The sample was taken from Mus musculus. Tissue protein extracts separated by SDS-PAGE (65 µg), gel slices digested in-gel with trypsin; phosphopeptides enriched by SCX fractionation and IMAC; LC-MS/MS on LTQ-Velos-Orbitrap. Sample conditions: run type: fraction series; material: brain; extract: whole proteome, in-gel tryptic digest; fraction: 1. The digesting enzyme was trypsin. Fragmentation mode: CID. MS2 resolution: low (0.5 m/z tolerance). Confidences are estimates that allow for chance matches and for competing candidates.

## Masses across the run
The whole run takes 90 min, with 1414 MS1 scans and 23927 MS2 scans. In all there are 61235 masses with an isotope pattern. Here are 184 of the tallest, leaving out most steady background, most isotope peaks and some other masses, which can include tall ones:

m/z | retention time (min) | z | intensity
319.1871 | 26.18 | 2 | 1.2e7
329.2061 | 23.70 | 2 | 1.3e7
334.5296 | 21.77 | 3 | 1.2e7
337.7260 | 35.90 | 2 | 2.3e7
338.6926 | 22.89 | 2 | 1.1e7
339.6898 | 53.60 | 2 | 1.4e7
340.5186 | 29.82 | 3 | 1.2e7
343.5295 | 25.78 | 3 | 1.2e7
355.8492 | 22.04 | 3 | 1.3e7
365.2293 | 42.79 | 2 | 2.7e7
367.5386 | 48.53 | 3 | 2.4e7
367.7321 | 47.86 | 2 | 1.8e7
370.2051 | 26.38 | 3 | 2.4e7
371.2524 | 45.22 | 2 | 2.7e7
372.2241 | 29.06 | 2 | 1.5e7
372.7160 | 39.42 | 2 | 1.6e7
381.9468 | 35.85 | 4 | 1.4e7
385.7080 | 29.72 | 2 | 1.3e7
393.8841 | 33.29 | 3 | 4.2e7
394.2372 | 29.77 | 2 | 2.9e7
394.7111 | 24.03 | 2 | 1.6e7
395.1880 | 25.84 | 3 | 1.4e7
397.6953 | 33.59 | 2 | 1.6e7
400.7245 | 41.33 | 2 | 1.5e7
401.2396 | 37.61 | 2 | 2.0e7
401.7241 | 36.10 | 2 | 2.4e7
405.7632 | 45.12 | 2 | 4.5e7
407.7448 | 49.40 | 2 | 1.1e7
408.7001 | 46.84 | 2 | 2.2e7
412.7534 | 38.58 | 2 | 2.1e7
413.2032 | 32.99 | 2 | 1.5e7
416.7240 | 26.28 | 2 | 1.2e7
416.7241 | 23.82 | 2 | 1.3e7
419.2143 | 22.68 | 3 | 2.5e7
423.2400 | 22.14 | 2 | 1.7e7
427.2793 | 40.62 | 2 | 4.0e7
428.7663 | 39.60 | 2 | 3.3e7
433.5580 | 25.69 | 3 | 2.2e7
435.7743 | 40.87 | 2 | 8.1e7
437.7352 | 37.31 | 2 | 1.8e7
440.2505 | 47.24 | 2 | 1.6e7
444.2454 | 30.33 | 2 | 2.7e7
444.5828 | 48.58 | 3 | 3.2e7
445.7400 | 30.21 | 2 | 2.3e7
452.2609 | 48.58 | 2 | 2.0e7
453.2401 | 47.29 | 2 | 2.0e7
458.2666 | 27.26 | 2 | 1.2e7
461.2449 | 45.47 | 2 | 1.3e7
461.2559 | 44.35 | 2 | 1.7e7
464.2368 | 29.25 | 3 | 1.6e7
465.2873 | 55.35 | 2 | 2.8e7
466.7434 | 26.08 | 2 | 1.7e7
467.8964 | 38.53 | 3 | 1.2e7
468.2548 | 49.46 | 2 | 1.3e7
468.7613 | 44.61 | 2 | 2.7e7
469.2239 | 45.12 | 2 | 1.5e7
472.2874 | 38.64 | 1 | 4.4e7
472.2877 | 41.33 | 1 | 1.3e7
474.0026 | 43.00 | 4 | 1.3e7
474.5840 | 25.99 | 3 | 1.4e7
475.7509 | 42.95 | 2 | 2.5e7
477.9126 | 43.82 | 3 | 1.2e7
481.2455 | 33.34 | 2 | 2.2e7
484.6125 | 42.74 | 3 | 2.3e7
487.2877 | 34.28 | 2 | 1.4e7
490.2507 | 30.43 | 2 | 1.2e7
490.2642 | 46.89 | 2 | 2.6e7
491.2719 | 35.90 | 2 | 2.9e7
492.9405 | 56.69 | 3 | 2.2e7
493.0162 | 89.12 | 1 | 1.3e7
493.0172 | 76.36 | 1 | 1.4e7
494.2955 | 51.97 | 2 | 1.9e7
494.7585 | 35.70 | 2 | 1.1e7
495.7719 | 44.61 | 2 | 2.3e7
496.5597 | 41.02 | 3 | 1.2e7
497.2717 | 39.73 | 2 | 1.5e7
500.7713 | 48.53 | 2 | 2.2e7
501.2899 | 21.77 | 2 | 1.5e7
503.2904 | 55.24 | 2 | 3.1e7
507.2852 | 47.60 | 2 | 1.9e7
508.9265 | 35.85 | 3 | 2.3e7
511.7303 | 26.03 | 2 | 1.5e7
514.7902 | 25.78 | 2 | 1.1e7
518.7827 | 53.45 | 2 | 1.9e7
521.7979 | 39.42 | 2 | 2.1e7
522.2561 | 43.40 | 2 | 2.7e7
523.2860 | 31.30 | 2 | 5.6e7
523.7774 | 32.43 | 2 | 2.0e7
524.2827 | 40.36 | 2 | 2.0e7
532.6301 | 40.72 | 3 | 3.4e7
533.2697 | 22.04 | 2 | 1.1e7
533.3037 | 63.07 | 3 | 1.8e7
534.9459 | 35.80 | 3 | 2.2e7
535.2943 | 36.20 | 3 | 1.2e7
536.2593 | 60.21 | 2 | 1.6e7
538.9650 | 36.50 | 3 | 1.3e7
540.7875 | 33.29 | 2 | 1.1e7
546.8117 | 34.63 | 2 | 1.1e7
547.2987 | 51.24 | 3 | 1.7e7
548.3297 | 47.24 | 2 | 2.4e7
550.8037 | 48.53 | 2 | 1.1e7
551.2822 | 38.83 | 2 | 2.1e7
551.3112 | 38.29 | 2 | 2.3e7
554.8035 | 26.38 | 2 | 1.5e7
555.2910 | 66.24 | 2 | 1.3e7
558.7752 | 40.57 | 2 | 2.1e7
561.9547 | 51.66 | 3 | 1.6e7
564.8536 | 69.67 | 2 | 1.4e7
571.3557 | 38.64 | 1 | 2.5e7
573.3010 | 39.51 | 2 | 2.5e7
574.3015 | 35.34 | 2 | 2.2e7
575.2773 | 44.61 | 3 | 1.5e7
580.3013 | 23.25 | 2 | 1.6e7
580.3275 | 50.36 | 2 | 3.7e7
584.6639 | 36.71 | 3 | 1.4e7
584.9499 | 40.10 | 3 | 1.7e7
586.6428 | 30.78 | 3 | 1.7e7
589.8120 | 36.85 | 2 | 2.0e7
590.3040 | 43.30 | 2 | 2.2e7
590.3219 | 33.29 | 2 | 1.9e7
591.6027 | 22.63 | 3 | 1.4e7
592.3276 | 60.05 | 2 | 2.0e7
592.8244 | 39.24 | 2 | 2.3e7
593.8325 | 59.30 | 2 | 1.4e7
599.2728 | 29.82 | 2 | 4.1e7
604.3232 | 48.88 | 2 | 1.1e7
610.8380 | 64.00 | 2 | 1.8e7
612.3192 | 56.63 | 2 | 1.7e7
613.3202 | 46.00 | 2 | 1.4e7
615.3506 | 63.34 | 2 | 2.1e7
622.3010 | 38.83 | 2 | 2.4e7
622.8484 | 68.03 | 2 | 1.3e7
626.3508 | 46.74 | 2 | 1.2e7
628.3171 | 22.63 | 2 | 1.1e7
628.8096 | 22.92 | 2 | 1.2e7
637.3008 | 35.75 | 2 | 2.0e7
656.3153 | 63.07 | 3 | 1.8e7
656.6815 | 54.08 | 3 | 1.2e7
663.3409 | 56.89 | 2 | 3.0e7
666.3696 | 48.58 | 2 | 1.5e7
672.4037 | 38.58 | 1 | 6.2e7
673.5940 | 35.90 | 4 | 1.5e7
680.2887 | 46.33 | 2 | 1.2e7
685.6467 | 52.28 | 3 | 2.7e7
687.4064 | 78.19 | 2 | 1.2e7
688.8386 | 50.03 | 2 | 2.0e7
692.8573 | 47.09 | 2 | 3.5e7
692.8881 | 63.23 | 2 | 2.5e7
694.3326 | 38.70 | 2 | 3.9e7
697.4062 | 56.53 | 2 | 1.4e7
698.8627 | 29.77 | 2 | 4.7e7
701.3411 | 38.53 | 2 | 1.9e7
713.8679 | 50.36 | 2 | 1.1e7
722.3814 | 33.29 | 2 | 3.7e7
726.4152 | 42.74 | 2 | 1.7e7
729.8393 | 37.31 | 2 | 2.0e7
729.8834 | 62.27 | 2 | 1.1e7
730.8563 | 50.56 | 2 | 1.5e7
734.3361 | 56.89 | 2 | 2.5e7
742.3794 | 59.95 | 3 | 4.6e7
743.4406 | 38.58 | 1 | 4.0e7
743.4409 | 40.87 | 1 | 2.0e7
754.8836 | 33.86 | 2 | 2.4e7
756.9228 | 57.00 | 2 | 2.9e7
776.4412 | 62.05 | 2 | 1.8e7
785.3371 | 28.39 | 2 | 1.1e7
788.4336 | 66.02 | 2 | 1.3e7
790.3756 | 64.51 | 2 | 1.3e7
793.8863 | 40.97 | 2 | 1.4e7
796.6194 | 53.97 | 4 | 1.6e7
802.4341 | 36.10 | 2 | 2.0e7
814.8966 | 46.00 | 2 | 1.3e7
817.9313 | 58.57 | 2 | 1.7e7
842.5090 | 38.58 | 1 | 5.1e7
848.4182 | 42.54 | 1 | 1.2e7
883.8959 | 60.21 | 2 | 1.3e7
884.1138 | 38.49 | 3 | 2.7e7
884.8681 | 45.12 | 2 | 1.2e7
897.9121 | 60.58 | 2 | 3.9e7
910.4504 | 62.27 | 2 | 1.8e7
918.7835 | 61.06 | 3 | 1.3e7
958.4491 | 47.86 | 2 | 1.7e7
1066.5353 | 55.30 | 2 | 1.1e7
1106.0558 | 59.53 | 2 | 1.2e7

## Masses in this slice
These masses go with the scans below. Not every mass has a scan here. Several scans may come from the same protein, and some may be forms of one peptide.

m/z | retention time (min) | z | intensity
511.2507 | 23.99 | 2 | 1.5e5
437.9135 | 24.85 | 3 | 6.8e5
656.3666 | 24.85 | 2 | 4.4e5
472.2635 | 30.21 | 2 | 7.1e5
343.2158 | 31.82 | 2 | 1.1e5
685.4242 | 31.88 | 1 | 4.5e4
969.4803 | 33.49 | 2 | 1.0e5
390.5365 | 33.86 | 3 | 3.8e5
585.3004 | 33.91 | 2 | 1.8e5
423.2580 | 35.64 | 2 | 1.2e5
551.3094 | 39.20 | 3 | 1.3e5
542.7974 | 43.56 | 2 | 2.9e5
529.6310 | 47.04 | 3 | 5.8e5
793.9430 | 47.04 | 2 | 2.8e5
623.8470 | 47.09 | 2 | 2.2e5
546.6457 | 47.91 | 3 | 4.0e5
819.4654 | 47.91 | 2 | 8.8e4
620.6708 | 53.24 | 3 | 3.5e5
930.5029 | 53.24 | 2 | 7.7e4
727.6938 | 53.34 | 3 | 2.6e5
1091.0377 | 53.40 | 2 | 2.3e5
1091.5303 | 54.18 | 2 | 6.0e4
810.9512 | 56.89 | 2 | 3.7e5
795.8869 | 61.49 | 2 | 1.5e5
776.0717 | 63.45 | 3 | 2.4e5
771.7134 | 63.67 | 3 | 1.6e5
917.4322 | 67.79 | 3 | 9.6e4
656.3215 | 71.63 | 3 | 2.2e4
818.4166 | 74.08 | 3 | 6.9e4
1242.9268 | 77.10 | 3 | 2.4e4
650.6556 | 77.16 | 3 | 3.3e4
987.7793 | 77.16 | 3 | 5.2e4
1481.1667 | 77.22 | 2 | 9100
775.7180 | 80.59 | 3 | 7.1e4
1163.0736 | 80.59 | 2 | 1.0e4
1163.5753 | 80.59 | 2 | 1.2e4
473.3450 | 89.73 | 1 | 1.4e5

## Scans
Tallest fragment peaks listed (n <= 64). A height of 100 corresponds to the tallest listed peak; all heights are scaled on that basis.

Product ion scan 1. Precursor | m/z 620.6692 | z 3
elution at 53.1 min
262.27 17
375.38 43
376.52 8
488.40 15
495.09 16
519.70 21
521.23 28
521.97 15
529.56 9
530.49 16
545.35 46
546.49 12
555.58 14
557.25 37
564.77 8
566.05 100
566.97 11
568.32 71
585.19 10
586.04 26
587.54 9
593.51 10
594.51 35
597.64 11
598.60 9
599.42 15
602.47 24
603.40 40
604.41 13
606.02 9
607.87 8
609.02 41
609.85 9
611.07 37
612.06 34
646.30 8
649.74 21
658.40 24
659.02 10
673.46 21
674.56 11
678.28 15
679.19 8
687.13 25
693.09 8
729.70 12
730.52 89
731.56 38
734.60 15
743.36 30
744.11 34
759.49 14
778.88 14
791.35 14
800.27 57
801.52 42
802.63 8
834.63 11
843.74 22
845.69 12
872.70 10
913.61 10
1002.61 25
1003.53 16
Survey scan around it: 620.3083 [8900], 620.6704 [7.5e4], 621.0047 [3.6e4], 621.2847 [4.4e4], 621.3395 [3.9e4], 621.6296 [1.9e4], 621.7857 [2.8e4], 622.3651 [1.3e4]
Sequences that fit:
* KPQYEQLTAAGQGILSR, probability 99%
Annotation:
mz,ion
566.05,b_10 2+
730.52,y_7
800.27,b_15 2+
545.35,y_5
375.38,y_3
801.52,y_8
731.56,y_7 13C
594.51,b_11 2+
743.36,b_14 2+
687.13,b_13 2+
658.40,b_12 2+
843.74,b_16 2+
673.46,y_6
262.27,y_2
495.09,b_8 2+
530.49,b_9 2+
488.40,y_4
734.60,b_14-H2O 2+
546.49,y_5 13C
674.56,y_6 13C
872.70,y_9
607.87,y_12 2+
802.63,y_8 13C
646.30,b_5
376.52,y_3 13C

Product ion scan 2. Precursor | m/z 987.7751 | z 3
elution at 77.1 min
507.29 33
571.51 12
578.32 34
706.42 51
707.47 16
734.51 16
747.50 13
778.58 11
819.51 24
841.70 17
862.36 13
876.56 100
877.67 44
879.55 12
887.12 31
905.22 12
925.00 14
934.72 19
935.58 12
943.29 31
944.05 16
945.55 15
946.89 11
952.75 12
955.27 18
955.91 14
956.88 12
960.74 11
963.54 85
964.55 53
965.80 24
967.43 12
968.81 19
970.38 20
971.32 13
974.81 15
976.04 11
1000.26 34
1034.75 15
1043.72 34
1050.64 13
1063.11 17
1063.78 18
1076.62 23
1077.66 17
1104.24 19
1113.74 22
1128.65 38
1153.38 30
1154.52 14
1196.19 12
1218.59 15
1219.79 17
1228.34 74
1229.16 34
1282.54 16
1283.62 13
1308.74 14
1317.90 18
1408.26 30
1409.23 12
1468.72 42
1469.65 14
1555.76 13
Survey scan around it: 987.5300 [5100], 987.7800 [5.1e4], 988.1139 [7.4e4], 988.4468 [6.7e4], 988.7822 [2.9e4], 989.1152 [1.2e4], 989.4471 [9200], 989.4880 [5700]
Sequences that fit:
* DLVDQYQQYEDASC[Carbamidomethyl]GLLSGLQAC[Carbamidomethyl]EAK, probability 99%
Annotation:
mz,ion
876.56,y_8
963.54,y_9
1228.34,b_22 2+
964.55,y_9 13C
706.42,y_6
877.67,y_8 13C
1468.72,b_12
1128.65,b_20 2+
1043.72,b_18 2+
578.32,y_5
1000.26,b_17 2+
507.29,y_4
943.29,b_16 2+
887.12,b_15 2+
1408.26,b_25 2+
819.51,y_7
1076.62,y_10
1317.90,y_23 2+
1077.66,y_10 13C
1063.11,b_19-H2O 2+
707.47,y_6 13C
734.51,b_6
1282.54,b_10
945.55,y_9-H2O
1034.75,b_18-H2O 2+
1469.65,b_12 13C
1050.64,y_19 2+
1555.76,b_13
862.36,b_7
1283.62,b_10 13C
747.50,y_14 2+
905.22,y_17 2+
1196.19,y_21 2+
778.58,b_13 2+

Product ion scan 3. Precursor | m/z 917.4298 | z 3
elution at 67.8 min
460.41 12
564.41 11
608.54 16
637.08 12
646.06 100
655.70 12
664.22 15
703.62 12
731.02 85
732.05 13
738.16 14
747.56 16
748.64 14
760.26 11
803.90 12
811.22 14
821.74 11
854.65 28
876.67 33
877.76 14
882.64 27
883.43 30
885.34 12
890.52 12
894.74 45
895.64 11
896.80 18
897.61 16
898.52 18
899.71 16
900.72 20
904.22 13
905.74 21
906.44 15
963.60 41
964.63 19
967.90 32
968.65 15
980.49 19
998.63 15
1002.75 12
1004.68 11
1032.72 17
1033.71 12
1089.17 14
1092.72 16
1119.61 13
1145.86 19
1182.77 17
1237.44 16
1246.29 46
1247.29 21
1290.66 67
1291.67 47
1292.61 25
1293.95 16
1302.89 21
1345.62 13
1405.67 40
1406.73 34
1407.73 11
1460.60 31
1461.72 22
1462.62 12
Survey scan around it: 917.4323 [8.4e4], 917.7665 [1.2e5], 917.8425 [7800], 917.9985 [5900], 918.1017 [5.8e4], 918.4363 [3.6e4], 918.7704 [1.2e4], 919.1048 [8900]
Sequences that fit:
* C[Carbamidomethyl]QHSLDGVTFSLDPTESESSIAELK, probability 99%
Annotation:
mz,ion
646.06,y_12 2+
731.02,b_13 2+
1290.66,y_12
1291.67,y_12 13C
1246.29,b_23 2+
894.74,b_16 2+
963.60,y_9
1405.67,y_13
1406.73,y_13 13C
876.67,y_8
1460.60,b_13
1461.72,b_13 13C
1302.89,b_24 2+
964.63,y_9 13C
980.49,b_9-H2O
747.56,y_7
1092.72,y_10
998.63,b_9
877.76,y_8 13C
1119.61,y_21 2+
1345.62,b_12
460.41,y_4
703.62,y_13 2+
1002.75,b_18 2+
821.74,y_23 3+ or b_15-NH3 2+
760.26,y_14 2+

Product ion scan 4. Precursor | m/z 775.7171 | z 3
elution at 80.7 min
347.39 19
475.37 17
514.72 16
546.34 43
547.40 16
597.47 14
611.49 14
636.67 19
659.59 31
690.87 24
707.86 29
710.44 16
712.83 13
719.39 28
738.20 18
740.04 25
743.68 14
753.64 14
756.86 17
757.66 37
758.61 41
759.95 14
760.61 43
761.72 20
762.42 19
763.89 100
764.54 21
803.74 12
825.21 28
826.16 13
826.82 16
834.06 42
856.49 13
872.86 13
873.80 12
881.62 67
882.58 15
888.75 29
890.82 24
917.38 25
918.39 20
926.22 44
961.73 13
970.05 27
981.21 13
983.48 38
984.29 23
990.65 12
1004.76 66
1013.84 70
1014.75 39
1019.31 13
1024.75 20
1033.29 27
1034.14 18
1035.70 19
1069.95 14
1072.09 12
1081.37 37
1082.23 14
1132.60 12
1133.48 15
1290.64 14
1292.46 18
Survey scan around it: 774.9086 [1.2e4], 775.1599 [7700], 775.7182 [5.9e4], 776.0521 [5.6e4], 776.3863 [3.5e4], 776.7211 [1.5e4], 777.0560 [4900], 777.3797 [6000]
Sequences that fit:
* DALSSC[Carbamidomethyl]QEQLSAFQTLAQSLK, probability 99%
Annotation:
mz,ion
1013.84,y_18 2+
881.62,b_16-H2O 2+
926.22,b_17 2+
546.34,y_5
760.61,y_7
834.06,b_15 2+
1081.37,b_20-H2O 2+
659.59,y_6
888.75,y_8
719.39,b_13 2+
825.21,b_15-H2O 2+
970.05,y_17 2+
890.82,b_16 2+
1024.75,b_19-H2O 2+
761.72,y_7 13C
1035.70,y_9
347.39,y_3
762.42,b_7
475.37,y_4
547.40,y_5 13C
1290.64,b_12
597.47,y_11 2+
981.21,b_18-H2O 2+
1132.60,b_10

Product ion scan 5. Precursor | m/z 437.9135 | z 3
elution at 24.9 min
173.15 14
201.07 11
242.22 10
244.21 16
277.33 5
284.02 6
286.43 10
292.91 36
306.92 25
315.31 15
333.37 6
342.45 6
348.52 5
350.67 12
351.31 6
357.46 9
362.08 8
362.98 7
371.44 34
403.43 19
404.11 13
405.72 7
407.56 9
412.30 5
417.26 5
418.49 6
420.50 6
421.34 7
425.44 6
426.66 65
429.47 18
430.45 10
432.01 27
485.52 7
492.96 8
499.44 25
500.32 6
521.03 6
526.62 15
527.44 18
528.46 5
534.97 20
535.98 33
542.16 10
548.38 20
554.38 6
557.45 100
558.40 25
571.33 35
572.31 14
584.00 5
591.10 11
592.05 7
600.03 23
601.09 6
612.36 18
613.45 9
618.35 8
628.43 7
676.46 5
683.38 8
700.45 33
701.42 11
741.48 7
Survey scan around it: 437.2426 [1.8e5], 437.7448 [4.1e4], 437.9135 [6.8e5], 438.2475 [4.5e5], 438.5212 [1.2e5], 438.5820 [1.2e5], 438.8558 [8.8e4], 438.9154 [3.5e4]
Sequences that fit:
* LKQEIEQQAPK, probability 99%
Annotation:
mz,ion
571.33,y_5
371.44,b_6 2+
535.98,y_9 2+
700.45,y_6
432.01,precursor-H2O 3+
306.92,b_5 2+
499.44,b_4 or b_8 2+
600.03,y_10 2+
534.97,b_9 2+
612.36,b_5
244.21,y_2
315.31,y_3
572.31,y_5 13C
350.67,y_6 2+
701.42,y_6 13C
242.22,b_2
286.43,y_5 2+
407.56,y_7 2+
613.45,b_5 13C
683.38,y_6-NH3
741.48,b_6
554.38,y_5-NH3

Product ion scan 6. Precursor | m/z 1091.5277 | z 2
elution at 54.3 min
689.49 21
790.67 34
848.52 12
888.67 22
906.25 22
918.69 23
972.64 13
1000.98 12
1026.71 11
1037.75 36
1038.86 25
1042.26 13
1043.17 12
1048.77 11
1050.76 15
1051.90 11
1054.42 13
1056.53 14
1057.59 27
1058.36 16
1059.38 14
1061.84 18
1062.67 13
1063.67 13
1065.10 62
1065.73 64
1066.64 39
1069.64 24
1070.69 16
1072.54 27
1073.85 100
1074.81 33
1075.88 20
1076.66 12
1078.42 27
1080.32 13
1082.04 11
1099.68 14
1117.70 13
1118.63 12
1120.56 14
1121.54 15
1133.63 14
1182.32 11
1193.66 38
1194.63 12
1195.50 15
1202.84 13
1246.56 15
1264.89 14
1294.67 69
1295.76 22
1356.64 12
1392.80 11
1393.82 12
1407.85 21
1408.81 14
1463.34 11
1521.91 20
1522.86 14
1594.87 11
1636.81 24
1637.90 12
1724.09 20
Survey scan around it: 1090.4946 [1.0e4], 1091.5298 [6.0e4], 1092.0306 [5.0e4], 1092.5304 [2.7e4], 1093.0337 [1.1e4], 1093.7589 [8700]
Sequences that fit:
* LEESSN[Deamidated]NLTQFQTTEAQLK, probability 50%
* LEESSNN[Deamidated]LTQFQTTEAQLK, probability 45%
The fragments leave the site open.
Annotation under the best match:
mz,ion
1294.67,y_11
1065.73,y_9
1066.64,y_9 13C
1193.66,y_10
790.67,y_7
1636.81,y_14
918.69,y_8
1295.76,y_11 13C
906.25,y_16 2+
888.67,b_8
689.49,y_6
1407.85,y_12
1724.09,y_15
1521.91,y_13
1099.68,b_10-H2O
1408.81,y_12 13C
1522.86,y_13 13C
1117.70,b_10
1194.63,y_10 13C
1393.82,b_12 13C
1637.90,y_14 13C
1392.80,b_12
1594.87,b_14

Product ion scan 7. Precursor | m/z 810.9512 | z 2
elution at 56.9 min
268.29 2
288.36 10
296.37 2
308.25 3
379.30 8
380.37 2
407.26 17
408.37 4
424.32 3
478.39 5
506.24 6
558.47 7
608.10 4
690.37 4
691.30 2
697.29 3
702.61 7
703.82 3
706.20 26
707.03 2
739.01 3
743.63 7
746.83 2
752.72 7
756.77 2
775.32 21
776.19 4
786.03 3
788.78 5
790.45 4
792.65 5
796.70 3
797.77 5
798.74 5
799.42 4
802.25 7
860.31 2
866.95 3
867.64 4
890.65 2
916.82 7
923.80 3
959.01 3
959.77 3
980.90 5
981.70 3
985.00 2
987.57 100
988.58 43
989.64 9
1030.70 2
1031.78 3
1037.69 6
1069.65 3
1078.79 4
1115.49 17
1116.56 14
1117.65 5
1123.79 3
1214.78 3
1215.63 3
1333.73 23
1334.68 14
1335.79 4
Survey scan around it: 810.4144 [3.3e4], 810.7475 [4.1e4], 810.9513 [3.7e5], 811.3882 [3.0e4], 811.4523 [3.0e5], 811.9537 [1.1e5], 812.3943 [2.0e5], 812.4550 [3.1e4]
Sequences that fit:
* [Gln->pyro-Glu]-QVPVVKPSLGTEDLR, probability 99%
Annotation:
mz,ion
987.57,y_9
706.20,y_13 2+
1333.73,b_13
1115.49,y_10
407.26,b_4
1116.56,y_10 13C
1334.68,b_13 13C
288.36,y_2
379.30,a_4
558.47,y_10 2+
506.24,b_5
478.39,a_5
690.37,y_6
408.37,b_4 13C
308.25,b_3
1214.78,y_11

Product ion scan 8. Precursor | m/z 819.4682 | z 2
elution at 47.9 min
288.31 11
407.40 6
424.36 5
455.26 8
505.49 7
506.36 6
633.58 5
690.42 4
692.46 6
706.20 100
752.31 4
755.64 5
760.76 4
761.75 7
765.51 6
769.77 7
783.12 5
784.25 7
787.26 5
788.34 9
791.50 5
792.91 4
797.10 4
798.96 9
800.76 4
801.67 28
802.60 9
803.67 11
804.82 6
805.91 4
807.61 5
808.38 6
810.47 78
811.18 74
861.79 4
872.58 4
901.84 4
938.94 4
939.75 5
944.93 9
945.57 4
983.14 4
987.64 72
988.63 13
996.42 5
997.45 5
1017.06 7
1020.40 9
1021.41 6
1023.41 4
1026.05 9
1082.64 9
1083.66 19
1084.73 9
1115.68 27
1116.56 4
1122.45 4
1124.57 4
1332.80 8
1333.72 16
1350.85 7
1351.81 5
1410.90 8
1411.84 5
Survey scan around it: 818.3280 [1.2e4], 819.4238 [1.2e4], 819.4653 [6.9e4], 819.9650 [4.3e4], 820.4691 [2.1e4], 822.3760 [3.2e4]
Relative to scan 7, the neutral mass is about 17.03 Da heavier. Recurring here: that scan's y_2, y_6, y_9, y_10 and y_13 2+. Moved by the same mass: scan 7's b_4 to 424.36, b_13 to 1350.85.
Sequences that fit:
* QVPVVKPSLGTEDLR, probability 99%
Annotation:
mz,ion
706.20,y_13 2+
810.47,precursor-H2O 2+
987.64,y_9
1115.68,y_10
1333.72,b_13-NH3
803.67,y_7
288.31,y_2
1410.90,y_13
1332.80,b_13-H2O
505.49,b_5-H2O
1350.85,b_13
407.40,b_4-NH3
804.82,y_7 13C
1411.84,y_13 13C
755.64,y_14 2+
424.36,b_4
1351.81,b_13 13C
807.61,a_8
1116.56,y_10 13C
690.42,y_6
872.58,y_8-H2O

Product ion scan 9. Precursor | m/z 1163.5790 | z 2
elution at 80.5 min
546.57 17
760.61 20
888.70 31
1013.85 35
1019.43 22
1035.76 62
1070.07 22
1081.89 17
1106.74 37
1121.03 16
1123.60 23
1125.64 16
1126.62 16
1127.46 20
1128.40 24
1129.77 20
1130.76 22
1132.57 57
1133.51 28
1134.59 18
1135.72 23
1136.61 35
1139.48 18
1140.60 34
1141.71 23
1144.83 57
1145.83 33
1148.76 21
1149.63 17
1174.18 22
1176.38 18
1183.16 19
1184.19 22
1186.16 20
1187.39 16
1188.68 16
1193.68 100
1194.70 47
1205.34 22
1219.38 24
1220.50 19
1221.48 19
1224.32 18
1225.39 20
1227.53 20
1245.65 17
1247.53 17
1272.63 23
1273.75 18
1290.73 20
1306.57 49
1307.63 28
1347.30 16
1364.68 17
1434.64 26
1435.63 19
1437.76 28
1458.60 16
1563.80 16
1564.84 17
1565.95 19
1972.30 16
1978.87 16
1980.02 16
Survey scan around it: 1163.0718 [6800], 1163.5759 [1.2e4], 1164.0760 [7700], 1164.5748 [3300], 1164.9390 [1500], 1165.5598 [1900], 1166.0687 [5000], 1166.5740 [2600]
Sequences that fit:
* DALSSC[Carbamidomethyl]QEQLSAFQTLAQSLK via the M+1 peak, probability 99%
Annotation:
mz,ion
1193.68,y_11
1035.76,y_9
1132.57,b_10
1306.57,y_12
1194.70,y_11 13C
1106.74,y_10
1013.85,y_18 2+
888.70,y_8
1133.51,b_10 13C
1437.76,b_13
1307.63,y_12 13C
1434.64,y_13
1219.38,b_11
1272.63,b_12-H2O
1070.07,y_19 2+
1019.43,b_9
760.61,y_7
1290.73,b_12
1220.50,b_11 13C
1435.63,y_13 13C
1273.75,b_12-H2O 13C
1564.84,y_14 13C
546.57,y_5
1980.02,b_18 13C
1563.80,y_14
1978.87,b_18

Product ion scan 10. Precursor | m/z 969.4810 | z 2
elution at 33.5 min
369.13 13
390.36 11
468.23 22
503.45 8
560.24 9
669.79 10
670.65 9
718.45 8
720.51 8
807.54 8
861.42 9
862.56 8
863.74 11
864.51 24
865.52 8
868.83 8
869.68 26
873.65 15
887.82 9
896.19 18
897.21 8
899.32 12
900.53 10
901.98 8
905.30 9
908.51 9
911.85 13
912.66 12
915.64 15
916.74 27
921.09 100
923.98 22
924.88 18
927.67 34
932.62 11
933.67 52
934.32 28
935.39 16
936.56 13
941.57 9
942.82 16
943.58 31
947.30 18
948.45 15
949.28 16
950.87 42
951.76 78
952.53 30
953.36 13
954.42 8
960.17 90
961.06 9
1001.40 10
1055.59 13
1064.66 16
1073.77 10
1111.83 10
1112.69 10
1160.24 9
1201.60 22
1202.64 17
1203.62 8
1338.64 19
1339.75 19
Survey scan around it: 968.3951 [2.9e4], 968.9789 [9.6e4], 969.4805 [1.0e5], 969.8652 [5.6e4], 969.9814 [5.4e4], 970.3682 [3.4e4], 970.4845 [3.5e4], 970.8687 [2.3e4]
Sequences that fit:
* EQLEVHHSLGPQAYSNK via the M+1 peak, probability 90%
Annotation:
mz,ion
960.17,precursor-H2O 2+
864.51,y_8
1201.60,y_11
1338.64,y_12
1339.75,y_12 13C
1202.64,y_11 13C
1064.66,y_10
873.65,b_7
1055.59,b_9-H2O
807.54,y_7
718.45,b_6-H2O
865.52,y_8 13C

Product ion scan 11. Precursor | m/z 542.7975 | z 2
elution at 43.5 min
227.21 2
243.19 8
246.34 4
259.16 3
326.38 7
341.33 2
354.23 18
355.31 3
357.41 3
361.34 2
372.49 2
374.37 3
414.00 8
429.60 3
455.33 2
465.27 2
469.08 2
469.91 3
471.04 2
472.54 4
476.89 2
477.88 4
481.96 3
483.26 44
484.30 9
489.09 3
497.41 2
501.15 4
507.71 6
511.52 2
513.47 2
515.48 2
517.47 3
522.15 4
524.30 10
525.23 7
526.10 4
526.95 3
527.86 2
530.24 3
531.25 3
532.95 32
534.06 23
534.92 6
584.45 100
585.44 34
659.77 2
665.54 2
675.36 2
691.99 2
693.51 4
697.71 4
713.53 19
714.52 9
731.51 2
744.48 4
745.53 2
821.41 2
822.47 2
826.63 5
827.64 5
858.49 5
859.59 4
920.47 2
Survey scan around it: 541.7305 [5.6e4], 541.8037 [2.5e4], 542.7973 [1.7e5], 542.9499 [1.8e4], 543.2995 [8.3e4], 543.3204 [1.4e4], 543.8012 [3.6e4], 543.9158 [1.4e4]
Sequences that fit:
* EEIEPLQVK, probability 99%
Annotation:
mz,ion
584.45,y_5
483.26,b_4-H2O
585.44,y_5 13C
713.53,y_6
354.23,b_3-H2O
714.52,y_6 13C
484.30,b_4-H2O 13C
414.00,y_7 2+
826.63,y_7
246.34,y_2
693.51,b_6-H2O
374.37,y_3
355.31,b_3-H2O 13C
259.16,b_2
821.41,b_7-H2O

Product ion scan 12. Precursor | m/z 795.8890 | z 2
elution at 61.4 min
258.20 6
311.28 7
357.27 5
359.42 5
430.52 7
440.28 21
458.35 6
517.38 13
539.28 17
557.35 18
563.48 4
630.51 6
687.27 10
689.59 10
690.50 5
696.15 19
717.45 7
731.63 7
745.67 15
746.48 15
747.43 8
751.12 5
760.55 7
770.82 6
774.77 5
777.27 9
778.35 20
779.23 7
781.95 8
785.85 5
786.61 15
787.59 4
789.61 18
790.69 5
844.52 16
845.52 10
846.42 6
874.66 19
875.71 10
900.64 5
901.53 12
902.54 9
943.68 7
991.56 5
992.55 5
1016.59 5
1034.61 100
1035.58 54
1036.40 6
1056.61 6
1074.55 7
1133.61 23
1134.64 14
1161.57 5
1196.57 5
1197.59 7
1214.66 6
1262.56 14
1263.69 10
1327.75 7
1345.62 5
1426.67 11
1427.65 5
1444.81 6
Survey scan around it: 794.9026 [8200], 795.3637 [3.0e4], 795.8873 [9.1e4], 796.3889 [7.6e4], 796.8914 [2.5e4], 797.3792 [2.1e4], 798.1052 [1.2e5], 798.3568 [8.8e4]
Sequences that fit:
* EAQEVC[Carbamidomethyl]EDLSALVK, probability 99%
Annotation:
mz,ion
1034.61,y_9
1035.58,y_9 13C
1133.61,y_10
440.28,b_4-H2O
696.15,y_12 2+
874.66,y_8
557.35,b_5
539.28,b_5-H2O
745.67,y_7
1134.64,y_10 13C
1262.56,y_11
517.38,y_5
1426.67,b_13-H2O
875.71,y_8 13C
1263.69,y_11 13C
1327.75,b_12-H2O
430.52,y_4
717.45,b_6
731.63,y_13 2+
311.28,b_3-H2O
1074.55,b_9
1056.61,b_9-H2O
458.35,b_4
630.51,y_6
1214.66,b_11-H2O
1016.59,y_9-H2O
1345.62,b_12
359.42,y_3
1161.57,b_10

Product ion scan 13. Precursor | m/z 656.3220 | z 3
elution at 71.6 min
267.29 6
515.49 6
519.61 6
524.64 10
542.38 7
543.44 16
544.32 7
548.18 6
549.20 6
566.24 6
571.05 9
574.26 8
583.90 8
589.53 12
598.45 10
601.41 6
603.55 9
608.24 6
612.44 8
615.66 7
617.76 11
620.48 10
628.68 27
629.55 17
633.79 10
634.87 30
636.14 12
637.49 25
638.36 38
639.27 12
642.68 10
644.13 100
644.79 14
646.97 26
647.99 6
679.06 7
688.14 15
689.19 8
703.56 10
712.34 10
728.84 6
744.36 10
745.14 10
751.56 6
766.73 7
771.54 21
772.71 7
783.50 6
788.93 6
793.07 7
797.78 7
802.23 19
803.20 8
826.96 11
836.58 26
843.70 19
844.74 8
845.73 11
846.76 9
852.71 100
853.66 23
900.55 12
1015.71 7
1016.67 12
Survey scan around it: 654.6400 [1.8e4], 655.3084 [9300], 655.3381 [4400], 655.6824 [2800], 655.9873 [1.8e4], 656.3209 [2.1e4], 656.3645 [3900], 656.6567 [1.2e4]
Sequences that fit:
* DM[Oxidation]TDISHSYEDLGLLLK via the M+1 peak, probability 99%
Annotation:
mz,ion
644.13,y_11 2+
852.71,y_15 2+
638.36,y_6-H2O
646.97,b_11-H2O 2+
771.54,y_7
802.23,y_14 2+
543.44,y_5
688.14,y_12 2+
639.27,y_6-H2O 13C
900.55,y_8
598.45,b_10 2+
712.34,b_12 2+
703.56,b_12-H2O 2+
744.36,y_13 2+
574.26,b_5-H2O
793.07,y_14-H2O 2+
544.32,y_5 13C
772.71,y_7 13C

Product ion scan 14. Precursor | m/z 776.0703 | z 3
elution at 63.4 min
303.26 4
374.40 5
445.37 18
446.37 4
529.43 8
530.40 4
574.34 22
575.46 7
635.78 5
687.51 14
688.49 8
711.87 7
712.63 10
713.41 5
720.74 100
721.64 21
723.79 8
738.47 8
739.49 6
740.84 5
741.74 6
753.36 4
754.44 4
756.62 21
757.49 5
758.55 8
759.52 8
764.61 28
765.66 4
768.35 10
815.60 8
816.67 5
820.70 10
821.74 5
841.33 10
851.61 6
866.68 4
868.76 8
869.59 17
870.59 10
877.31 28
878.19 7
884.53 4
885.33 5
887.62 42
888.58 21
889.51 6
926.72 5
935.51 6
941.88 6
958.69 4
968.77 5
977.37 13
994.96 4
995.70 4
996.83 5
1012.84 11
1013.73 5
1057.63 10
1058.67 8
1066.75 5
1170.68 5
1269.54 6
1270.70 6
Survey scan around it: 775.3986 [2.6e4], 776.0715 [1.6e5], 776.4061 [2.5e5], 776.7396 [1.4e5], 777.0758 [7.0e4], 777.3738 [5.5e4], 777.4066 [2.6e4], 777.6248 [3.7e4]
Sequences that fit:
* LSSGLTSGALPDAVNQQLEAAQR, probability 99%
Annotation:
mz,ion
720.74,y_13 2+
887.62,b_10
877.31,b_18 2+
574.34,y_5
756.62,b_16 2+
888.58,b_10 13C
445.37,y_4
869.59,b_10-H2O
687.51,y_6
977.37,b_20 2+
1012.84,b_21 2+
841.33,y_16 2+
820.70,b_17 2+
870.59,b_10-H2O 13C
1057.63,y_9
1058.67,y_9 13C
529.43,y_9 2+
815.60,y_7
575.46,y_5 13C
374.40,y_3
1170.68,b_13
816.67,y_7 13C
446.37,y_4 13C
884.53,y_17 2+
303.26,y_2

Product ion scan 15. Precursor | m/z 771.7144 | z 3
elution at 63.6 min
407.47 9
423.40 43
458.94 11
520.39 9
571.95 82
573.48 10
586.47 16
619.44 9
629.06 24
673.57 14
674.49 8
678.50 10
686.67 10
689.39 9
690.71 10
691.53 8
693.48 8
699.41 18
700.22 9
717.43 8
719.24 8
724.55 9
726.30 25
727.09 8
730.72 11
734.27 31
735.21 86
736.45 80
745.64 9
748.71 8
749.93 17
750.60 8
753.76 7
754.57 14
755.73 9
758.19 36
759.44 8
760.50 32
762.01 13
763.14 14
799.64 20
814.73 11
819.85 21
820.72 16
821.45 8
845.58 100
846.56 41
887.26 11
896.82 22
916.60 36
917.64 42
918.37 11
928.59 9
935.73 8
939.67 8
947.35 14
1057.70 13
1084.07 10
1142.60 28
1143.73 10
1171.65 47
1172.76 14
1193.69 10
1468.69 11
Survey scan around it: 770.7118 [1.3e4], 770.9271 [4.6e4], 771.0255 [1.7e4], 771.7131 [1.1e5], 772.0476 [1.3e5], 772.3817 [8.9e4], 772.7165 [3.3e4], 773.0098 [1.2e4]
Sequences that fit:
* DKLSELLEENPEAPEAQSWK, probability 99%
Annotation:
mz,ion
845.58,y_7
735.21,b_13 2+
571.95,y_10 2+
1171.65,b_10
423.40,y_7 2+
846.56,y_7 13C
916.60,y_8
758.19,y_13 2+
1142.60,y_10
629.06,y_11 2+
799.64,b_7
699.41,b_12 2+
586.47,b_10 2+
1172.76,b_10 13C
1057.70,b_9
1468.69,b_13
458.94,y_8 2+
814.73,y_14 2+
690.71,b_12-H2O 2+
573.48,b_5
686.67,b_6
1084.07,b_19 2+
1143.73,y_10 13C
928.59,b_8
619.44,y_5
693.48,y_12 2+
935.73,y_16 2+

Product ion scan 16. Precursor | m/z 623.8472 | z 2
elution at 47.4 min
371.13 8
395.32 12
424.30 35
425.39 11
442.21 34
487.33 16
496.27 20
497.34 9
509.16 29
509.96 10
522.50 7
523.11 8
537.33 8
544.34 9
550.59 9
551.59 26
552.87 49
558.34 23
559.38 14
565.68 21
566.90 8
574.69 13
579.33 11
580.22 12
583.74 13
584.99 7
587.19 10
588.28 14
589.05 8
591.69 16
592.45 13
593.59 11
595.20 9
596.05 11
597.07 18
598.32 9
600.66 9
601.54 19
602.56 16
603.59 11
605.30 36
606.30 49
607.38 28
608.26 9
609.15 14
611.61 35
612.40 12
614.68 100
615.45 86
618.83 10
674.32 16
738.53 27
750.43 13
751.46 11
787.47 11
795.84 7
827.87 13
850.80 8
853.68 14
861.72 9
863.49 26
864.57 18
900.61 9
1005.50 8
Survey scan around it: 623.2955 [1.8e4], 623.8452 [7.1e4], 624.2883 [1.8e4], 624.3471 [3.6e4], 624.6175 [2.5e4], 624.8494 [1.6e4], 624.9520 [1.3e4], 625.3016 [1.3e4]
Sequences that fit:
* AALQLQLNTM[Oxidation]K, probability 99%
Annotation:
mz,ion
614.68,precursor-H2O 2+
552.87,y_9 2+
509.16,y_4
738.53,b_7
863.49,y_7
864.57,y_7 13C
750.43,y_6
395.32,y_3
509.96,y_4 13C

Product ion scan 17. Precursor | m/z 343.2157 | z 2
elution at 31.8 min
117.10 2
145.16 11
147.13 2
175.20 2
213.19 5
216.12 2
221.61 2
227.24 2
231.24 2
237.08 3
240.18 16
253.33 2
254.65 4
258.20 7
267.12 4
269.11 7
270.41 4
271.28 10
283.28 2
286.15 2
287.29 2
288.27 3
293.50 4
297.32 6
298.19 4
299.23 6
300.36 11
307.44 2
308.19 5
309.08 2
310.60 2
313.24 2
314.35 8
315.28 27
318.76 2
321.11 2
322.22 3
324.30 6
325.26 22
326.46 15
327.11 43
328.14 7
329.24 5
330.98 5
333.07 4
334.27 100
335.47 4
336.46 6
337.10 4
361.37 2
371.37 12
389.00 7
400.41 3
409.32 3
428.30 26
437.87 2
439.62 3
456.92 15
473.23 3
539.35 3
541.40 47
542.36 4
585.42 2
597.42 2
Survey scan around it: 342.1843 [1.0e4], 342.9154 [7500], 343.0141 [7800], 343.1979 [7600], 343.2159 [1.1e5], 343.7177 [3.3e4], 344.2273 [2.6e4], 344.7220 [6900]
Sequences that fit:
* GSLLPAK, probability 95%
Annotation:
mz,ion
334.27,precursor-H2O 2+
541.40,y_5
315.28,y_3
428.30,y_4
240.18,b_3-H2O
371.37,b_4
145.16,b_2
271.28,y_5 2+
258.20,b_3
542.36,y_5 13C
539.35,b_6
117.10,a_2
147.13,y_1

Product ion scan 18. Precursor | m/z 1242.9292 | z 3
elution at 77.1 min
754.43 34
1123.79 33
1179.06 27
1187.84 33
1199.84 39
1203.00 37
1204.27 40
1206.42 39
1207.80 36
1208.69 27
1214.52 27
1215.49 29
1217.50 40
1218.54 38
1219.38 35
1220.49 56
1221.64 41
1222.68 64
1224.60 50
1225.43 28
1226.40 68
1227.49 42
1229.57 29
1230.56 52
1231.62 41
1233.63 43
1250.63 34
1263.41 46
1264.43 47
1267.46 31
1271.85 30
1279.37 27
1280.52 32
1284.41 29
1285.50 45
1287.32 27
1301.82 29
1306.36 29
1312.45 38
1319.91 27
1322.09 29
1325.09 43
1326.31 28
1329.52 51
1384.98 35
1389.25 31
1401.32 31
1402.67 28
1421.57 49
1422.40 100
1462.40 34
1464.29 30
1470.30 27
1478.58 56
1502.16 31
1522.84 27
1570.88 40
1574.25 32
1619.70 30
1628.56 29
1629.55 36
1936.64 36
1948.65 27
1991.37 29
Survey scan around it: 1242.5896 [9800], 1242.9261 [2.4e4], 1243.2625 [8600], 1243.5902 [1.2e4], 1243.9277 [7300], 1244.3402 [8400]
Sequences that fit:
* QQDVNWLGQGLIQSAAANTC[Carbamidomethyl]TQGLEHDLDSVNSR via the M+1 peak, probability 45%
Annotation:
mz,ion
1478.58,y_28 2+
1329.52,y_25 2+
1421.57,y_27 2+
1570.88,y_14
1123.79,y_21 2+
1187.84,y_22 2+
1284.41,y_11
1628.56,y_30 2+

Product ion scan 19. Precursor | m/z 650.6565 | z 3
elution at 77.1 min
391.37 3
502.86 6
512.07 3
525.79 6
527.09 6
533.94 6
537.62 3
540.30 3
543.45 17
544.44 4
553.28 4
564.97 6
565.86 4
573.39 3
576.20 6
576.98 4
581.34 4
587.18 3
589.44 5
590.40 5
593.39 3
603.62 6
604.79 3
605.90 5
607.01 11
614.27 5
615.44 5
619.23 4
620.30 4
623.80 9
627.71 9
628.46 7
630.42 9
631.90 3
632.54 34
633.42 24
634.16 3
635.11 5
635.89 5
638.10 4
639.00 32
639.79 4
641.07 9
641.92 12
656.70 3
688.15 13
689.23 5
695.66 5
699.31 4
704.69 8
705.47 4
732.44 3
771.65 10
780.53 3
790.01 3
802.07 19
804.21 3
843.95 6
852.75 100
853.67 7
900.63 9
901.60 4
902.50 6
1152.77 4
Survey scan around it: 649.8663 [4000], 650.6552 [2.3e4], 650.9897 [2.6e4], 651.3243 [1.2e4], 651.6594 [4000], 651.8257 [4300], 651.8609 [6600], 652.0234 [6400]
Sequences that fit:
* DMTDISHSYEDLGLLLK, probability 99%
Annotation:
mz,ion
852.75,y_15 2+
639.00,b_11-H2O 2+
802.07,y_14 2+
543.45,y_5
688.15,y_12 2+
771.65,y_7
900.63,y_8
704.69,b_12 2+
902.50,b_16 2+
525.79,b_9 2+
590.40,b_10 2+
544.44,y_5 13C
901.60,y_8 13C

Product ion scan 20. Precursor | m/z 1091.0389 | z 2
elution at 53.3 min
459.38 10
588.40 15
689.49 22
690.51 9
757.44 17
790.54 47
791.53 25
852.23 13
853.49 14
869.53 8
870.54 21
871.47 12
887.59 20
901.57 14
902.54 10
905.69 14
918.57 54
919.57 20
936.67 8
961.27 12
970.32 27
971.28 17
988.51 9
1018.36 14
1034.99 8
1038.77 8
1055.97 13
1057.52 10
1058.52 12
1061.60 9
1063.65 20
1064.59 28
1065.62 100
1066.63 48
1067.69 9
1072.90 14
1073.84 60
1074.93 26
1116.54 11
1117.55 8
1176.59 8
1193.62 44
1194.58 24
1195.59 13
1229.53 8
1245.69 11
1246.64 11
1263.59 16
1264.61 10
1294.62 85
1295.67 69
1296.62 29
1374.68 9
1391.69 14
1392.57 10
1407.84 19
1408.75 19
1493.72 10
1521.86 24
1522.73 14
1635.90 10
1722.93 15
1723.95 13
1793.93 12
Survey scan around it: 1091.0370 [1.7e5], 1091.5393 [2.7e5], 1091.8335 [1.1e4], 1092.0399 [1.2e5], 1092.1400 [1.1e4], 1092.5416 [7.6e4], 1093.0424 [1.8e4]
Sequences that fit:
* LEESSNNLTQFQTTEAQLK, probability 99%
Annotation:
mz,ion
1065.62,y_9
1294.62,y_11
1295.67,y_11 13C
918.57,y_8
1066.63,y_9 13C
790.54,y_7
1193.62,y_10
791.53,y_7 13C
1521.86,y_13
1194.58,y_10 13C
689.49,y_6
870.54,b_8-NH3
919.57,y_8 13C
887.59,b_8
1407.84,y_12
1408.75,y_12 13C
757.44,b_7-NH3
1263.59,b_11
1722.93,y_15
588.40,y_5
1391.69,b_12
1522.73,y_13 13C
901.57,y_8-NH3
905.69,y_16 2+
1723.95,y_15 13C
871.47,b_8-NH3 13C
1793.93,b_16
1245.69,b_11-H2O
1116.54,b_10
1264.61,b_11 13C
1635.90,y_14
1392.57,b_12 13C
459.38,y_4
902.54,y_8-NH3 13C
1374.68,b_12-NH3
690.51,y_6 13C
988.51,b_9
869.53,b_8-H2O
1117.55,b_10 13C

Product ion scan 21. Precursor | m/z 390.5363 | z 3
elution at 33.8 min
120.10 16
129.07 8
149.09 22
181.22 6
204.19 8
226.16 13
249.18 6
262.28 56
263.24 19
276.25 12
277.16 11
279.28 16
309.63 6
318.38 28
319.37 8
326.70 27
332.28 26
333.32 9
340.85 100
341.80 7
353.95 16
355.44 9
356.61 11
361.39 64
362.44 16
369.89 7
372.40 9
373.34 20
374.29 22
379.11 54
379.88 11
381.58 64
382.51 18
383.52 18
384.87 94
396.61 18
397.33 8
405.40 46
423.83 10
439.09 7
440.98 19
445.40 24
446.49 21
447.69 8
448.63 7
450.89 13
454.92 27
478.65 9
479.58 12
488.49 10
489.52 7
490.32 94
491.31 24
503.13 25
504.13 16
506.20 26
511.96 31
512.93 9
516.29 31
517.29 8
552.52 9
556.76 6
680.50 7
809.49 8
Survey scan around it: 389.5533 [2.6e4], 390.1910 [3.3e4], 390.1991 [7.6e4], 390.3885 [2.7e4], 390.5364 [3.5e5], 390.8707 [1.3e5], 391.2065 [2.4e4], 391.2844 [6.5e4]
Sequences that fit:
* FKEFQEVSR, probability 99%
Annotation:
mz,ion
340.85,b_5 2+
490.32,y_4
384.87,precursor-H2O 3+
361.39,y_3
262.28,y_2
405.40,b_3 or b_6 2+
511.96,y_8 2+
454.92,b_7 2+
491.31,y_4 13C
383.52,y_6 2+
362.44,y_3 13C
276.25,b_2
552.52,b_4
809.49,b_6
680.50,b_5
309.63,y_5 2+
181.22,y_3 2+

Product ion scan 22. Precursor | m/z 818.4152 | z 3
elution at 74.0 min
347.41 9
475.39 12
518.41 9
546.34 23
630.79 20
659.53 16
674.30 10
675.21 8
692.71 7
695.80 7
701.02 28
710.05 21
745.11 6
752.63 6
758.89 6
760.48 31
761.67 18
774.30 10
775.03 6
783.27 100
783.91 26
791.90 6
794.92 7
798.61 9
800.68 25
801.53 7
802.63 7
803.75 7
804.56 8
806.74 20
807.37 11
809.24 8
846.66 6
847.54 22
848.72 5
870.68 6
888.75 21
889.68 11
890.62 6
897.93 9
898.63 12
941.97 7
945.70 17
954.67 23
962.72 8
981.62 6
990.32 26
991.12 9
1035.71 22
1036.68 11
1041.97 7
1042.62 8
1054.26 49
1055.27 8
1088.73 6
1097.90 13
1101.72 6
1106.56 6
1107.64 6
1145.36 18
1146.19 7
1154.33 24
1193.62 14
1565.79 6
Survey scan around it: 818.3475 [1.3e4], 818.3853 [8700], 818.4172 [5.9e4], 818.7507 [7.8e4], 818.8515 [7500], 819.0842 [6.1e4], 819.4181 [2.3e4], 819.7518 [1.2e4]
Compared with scan 4, this peptide measures about 128.09 Da heavier. The peaks in common include scan 4's y_3, y_4, y_5, y_6, y_7, y_8 and y_9. Shifted by that mass, divided by the ion's charge: that scan's b_15 2+ to 897.93 (b_16 2+ here), b_16 2+ to 954.67 (b_17 2+ here), b_17 2+ to 990.32 (b_18 2+ here).
Sequences that fit:
* KDALSSC[Carbamidomethyl]QEQLSAFQTLAQSLK, probability 99%
Annotation:
mz,ion
1054.26,b_19 2+
760.48,y_7
701.02,b_13-H2O 2+
990.32,b_18 2+
1154.33,b_21 2+ or y_21-H2O 2+
954.67,b_17 2+
546.34,y_5
1035.71,y_9
847.54,b_15 2+
888.75,y_8
710.05,b_13 2+
630.79,b_11 2+
761.67,y_7 13C
1145.36,b_21-H2O 2+
945.70,b_17-H2O 2+
659.53,y_6
1193.62,y_11
1097.90,b_20 2+
475.39,y_4
1036.68,y_9 13C
889.68,y_8 13C
674.30,b_12 2+
897.93,b_16 2+
518.41,y_9 2+
347.41,y_3
870.68,y_8-H2O
1106.56,y_10
1565.79,b_14
846.66,y_15 2+

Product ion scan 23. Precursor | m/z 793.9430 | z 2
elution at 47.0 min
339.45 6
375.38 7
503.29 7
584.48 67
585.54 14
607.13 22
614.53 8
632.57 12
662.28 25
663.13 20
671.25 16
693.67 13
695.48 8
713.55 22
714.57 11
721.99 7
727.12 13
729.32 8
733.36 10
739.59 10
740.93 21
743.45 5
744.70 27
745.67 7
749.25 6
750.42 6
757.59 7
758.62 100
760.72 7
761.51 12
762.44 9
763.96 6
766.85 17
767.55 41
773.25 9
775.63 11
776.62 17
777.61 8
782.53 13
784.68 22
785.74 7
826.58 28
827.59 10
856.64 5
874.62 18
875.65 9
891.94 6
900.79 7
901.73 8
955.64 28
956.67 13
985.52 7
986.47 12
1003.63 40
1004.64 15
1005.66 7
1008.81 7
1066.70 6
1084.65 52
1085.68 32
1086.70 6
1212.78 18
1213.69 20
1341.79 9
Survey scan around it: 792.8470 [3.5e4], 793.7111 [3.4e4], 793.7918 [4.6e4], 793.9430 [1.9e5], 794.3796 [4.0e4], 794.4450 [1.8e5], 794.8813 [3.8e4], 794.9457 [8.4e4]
Against scan 11, the neutral mass is about 502.29 Da heavier. Recurring here: scan 11's y_5, y_6 and y_7. Shifted by that mass: scan 11's b_2 to 761.51 (b_6 here).
Sequences that fit:
* VFQKEEIEPLQVK, probability 99%
Annotation:
mz,ion
584.48,y_5
1084.65,y_9
1003.63,b_8
1085.68,y_9 13C
826.58,y_7
955.64,y_8
744.70,y_12 2+
713.55,y_6
607.13,y_10 2+
1213.69,b_10
874.62,b_7
1212.78,y_10
1004.64,b_8 13C
585.54,y_5 13C
956.67,y_8 13C
761.51,b_6
632.57,b_5
714.57,y_6 13C
827.59,y_7 13C
1341.79,b_11
875.65,b_7 13C
614.53,b_5-H2O
695.48,y_6-H2O
503.29,b_4
985.52,b_8-H2O
375.38,b_3
1066.70,y_9-H2O
743.45,b_6-H2O
856.64,b_7-H2O

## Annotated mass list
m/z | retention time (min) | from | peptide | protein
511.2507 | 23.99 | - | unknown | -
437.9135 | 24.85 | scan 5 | LKQEIEQQAPK | Dst
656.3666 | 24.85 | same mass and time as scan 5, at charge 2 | LKQEIEQQAPK | Dst
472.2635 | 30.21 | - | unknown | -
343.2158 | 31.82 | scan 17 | GSLLPAK | Dst (or a close relative)
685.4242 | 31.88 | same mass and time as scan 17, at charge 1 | GSLLPAK | Dst (or a close relative)
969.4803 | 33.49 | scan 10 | EQLEVHHSLGPQAYSNK via the M+1 peak | Dst
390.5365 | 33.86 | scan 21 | FKEFQEVSR | Dst
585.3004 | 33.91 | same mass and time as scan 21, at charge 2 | FKEFQEVSR | Dst
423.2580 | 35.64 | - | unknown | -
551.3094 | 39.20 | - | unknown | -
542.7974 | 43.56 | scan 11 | EEIEPLQVK | Dst
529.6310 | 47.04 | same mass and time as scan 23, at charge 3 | VFQKEEIEPLQVK | Dst
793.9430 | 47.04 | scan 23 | VFQKEEIEPLQVK | Dst
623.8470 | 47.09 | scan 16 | AALQLQLNTM[Oxidation]K | Dst
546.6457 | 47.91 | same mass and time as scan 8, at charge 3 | QVPVVKPSLGTEDLR | Dst
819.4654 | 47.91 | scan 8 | QVPVVKPSLGTEDLR | Dst
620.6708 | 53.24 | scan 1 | KPQYEQLTAAGQGILSR | Dst
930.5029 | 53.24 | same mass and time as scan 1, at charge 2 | KPQYEQLTAAGQGILSR | Dst
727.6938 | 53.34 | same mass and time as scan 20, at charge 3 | LEESSNNLTQFQTTEAQLK | Dst
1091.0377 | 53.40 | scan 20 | LEESSNNLTQFQTTEAQLK | Dst
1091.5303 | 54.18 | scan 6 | LEESSN[Deamidated]NLTQFQTTEAQLK (site uncertain) | Dst
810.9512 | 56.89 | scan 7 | [Gln->pyro-Glu]-QVPVVKPSLGTEDLR | Dst
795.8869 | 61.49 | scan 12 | EAQEVC[Carbamidomethyl]EDLSALVK | Dst
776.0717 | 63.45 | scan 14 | LSSGLTSGALPDAVNQQLEAAQR | Dst
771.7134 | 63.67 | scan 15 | DKLSELLEENPEAPEAQSWK | Dst
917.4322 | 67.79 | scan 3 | C[Carbamidomethyl]QHSLDGVTFSLDPTESESSIAELK | Dst
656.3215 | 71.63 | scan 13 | DM[Oxidation]TDISHSYEDLGLLLK via the M+1 peak | Dst
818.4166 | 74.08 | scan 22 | KDALSSC[Carbamidomethyl]QEQLSAFQTLAQSLK | Dst
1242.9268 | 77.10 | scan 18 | QQDVNWLGQGLIQSAAANTC[Carbamidomethyl]TQGLEHDLDSVNSR via the M+1 peak (only a guess) | Dst, if the peptide is right
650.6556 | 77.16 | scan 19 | DMTDISHSYEDLGLLLK | Dst
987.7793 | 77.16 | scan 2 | DLVDQYQQYEDASC[Carbamidomethyl]GLLSGLQAC[Carbamidomethyl]EAK | Dst
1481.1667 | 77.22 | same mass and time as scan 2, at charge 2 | DLVDQYQQYEDASC[Carbamidomethyl]GLLSGLQAC[Carbamidomethyl]EAK | Dst
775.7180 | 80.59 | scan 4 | DALSSC[Carbamidomethyl]QEQLSAFQTLAQSLK | Dst
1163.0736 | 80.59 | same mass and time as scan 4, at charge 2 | DALSSC[Carbamidomethyl]QEQLSAFQTLAQSLK | Dst
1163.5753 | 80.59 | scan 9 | DALSSC[Carbamidomethyl]QEQLSAFQTLAQSLK via the M+1 peak | Dst
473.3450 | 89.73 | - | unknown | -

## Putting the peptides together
- Scans 1, 2, 3, 4, 5, 6, 7, 8, 9, 10, 11, 12, 13, 14, 15, 16, 17, 19, 20, 21, 22 and 23: 18 peptides of Dystonin (Dst, Q91ZU6). These scans cover residues 3972-3997, 4049-4055, 4295-4316, 4325-4339, 4417-4433, 4508-4527, 4551-4569, 4610-4626, 4690-4723, 4726-4739, 4854-4864, 4905-4929, 4995-5003, 5014-5030 and 5257-5269 of its 7393 residues. 1 of the peptides could also come from a close relative. Scan 18 may belong here too.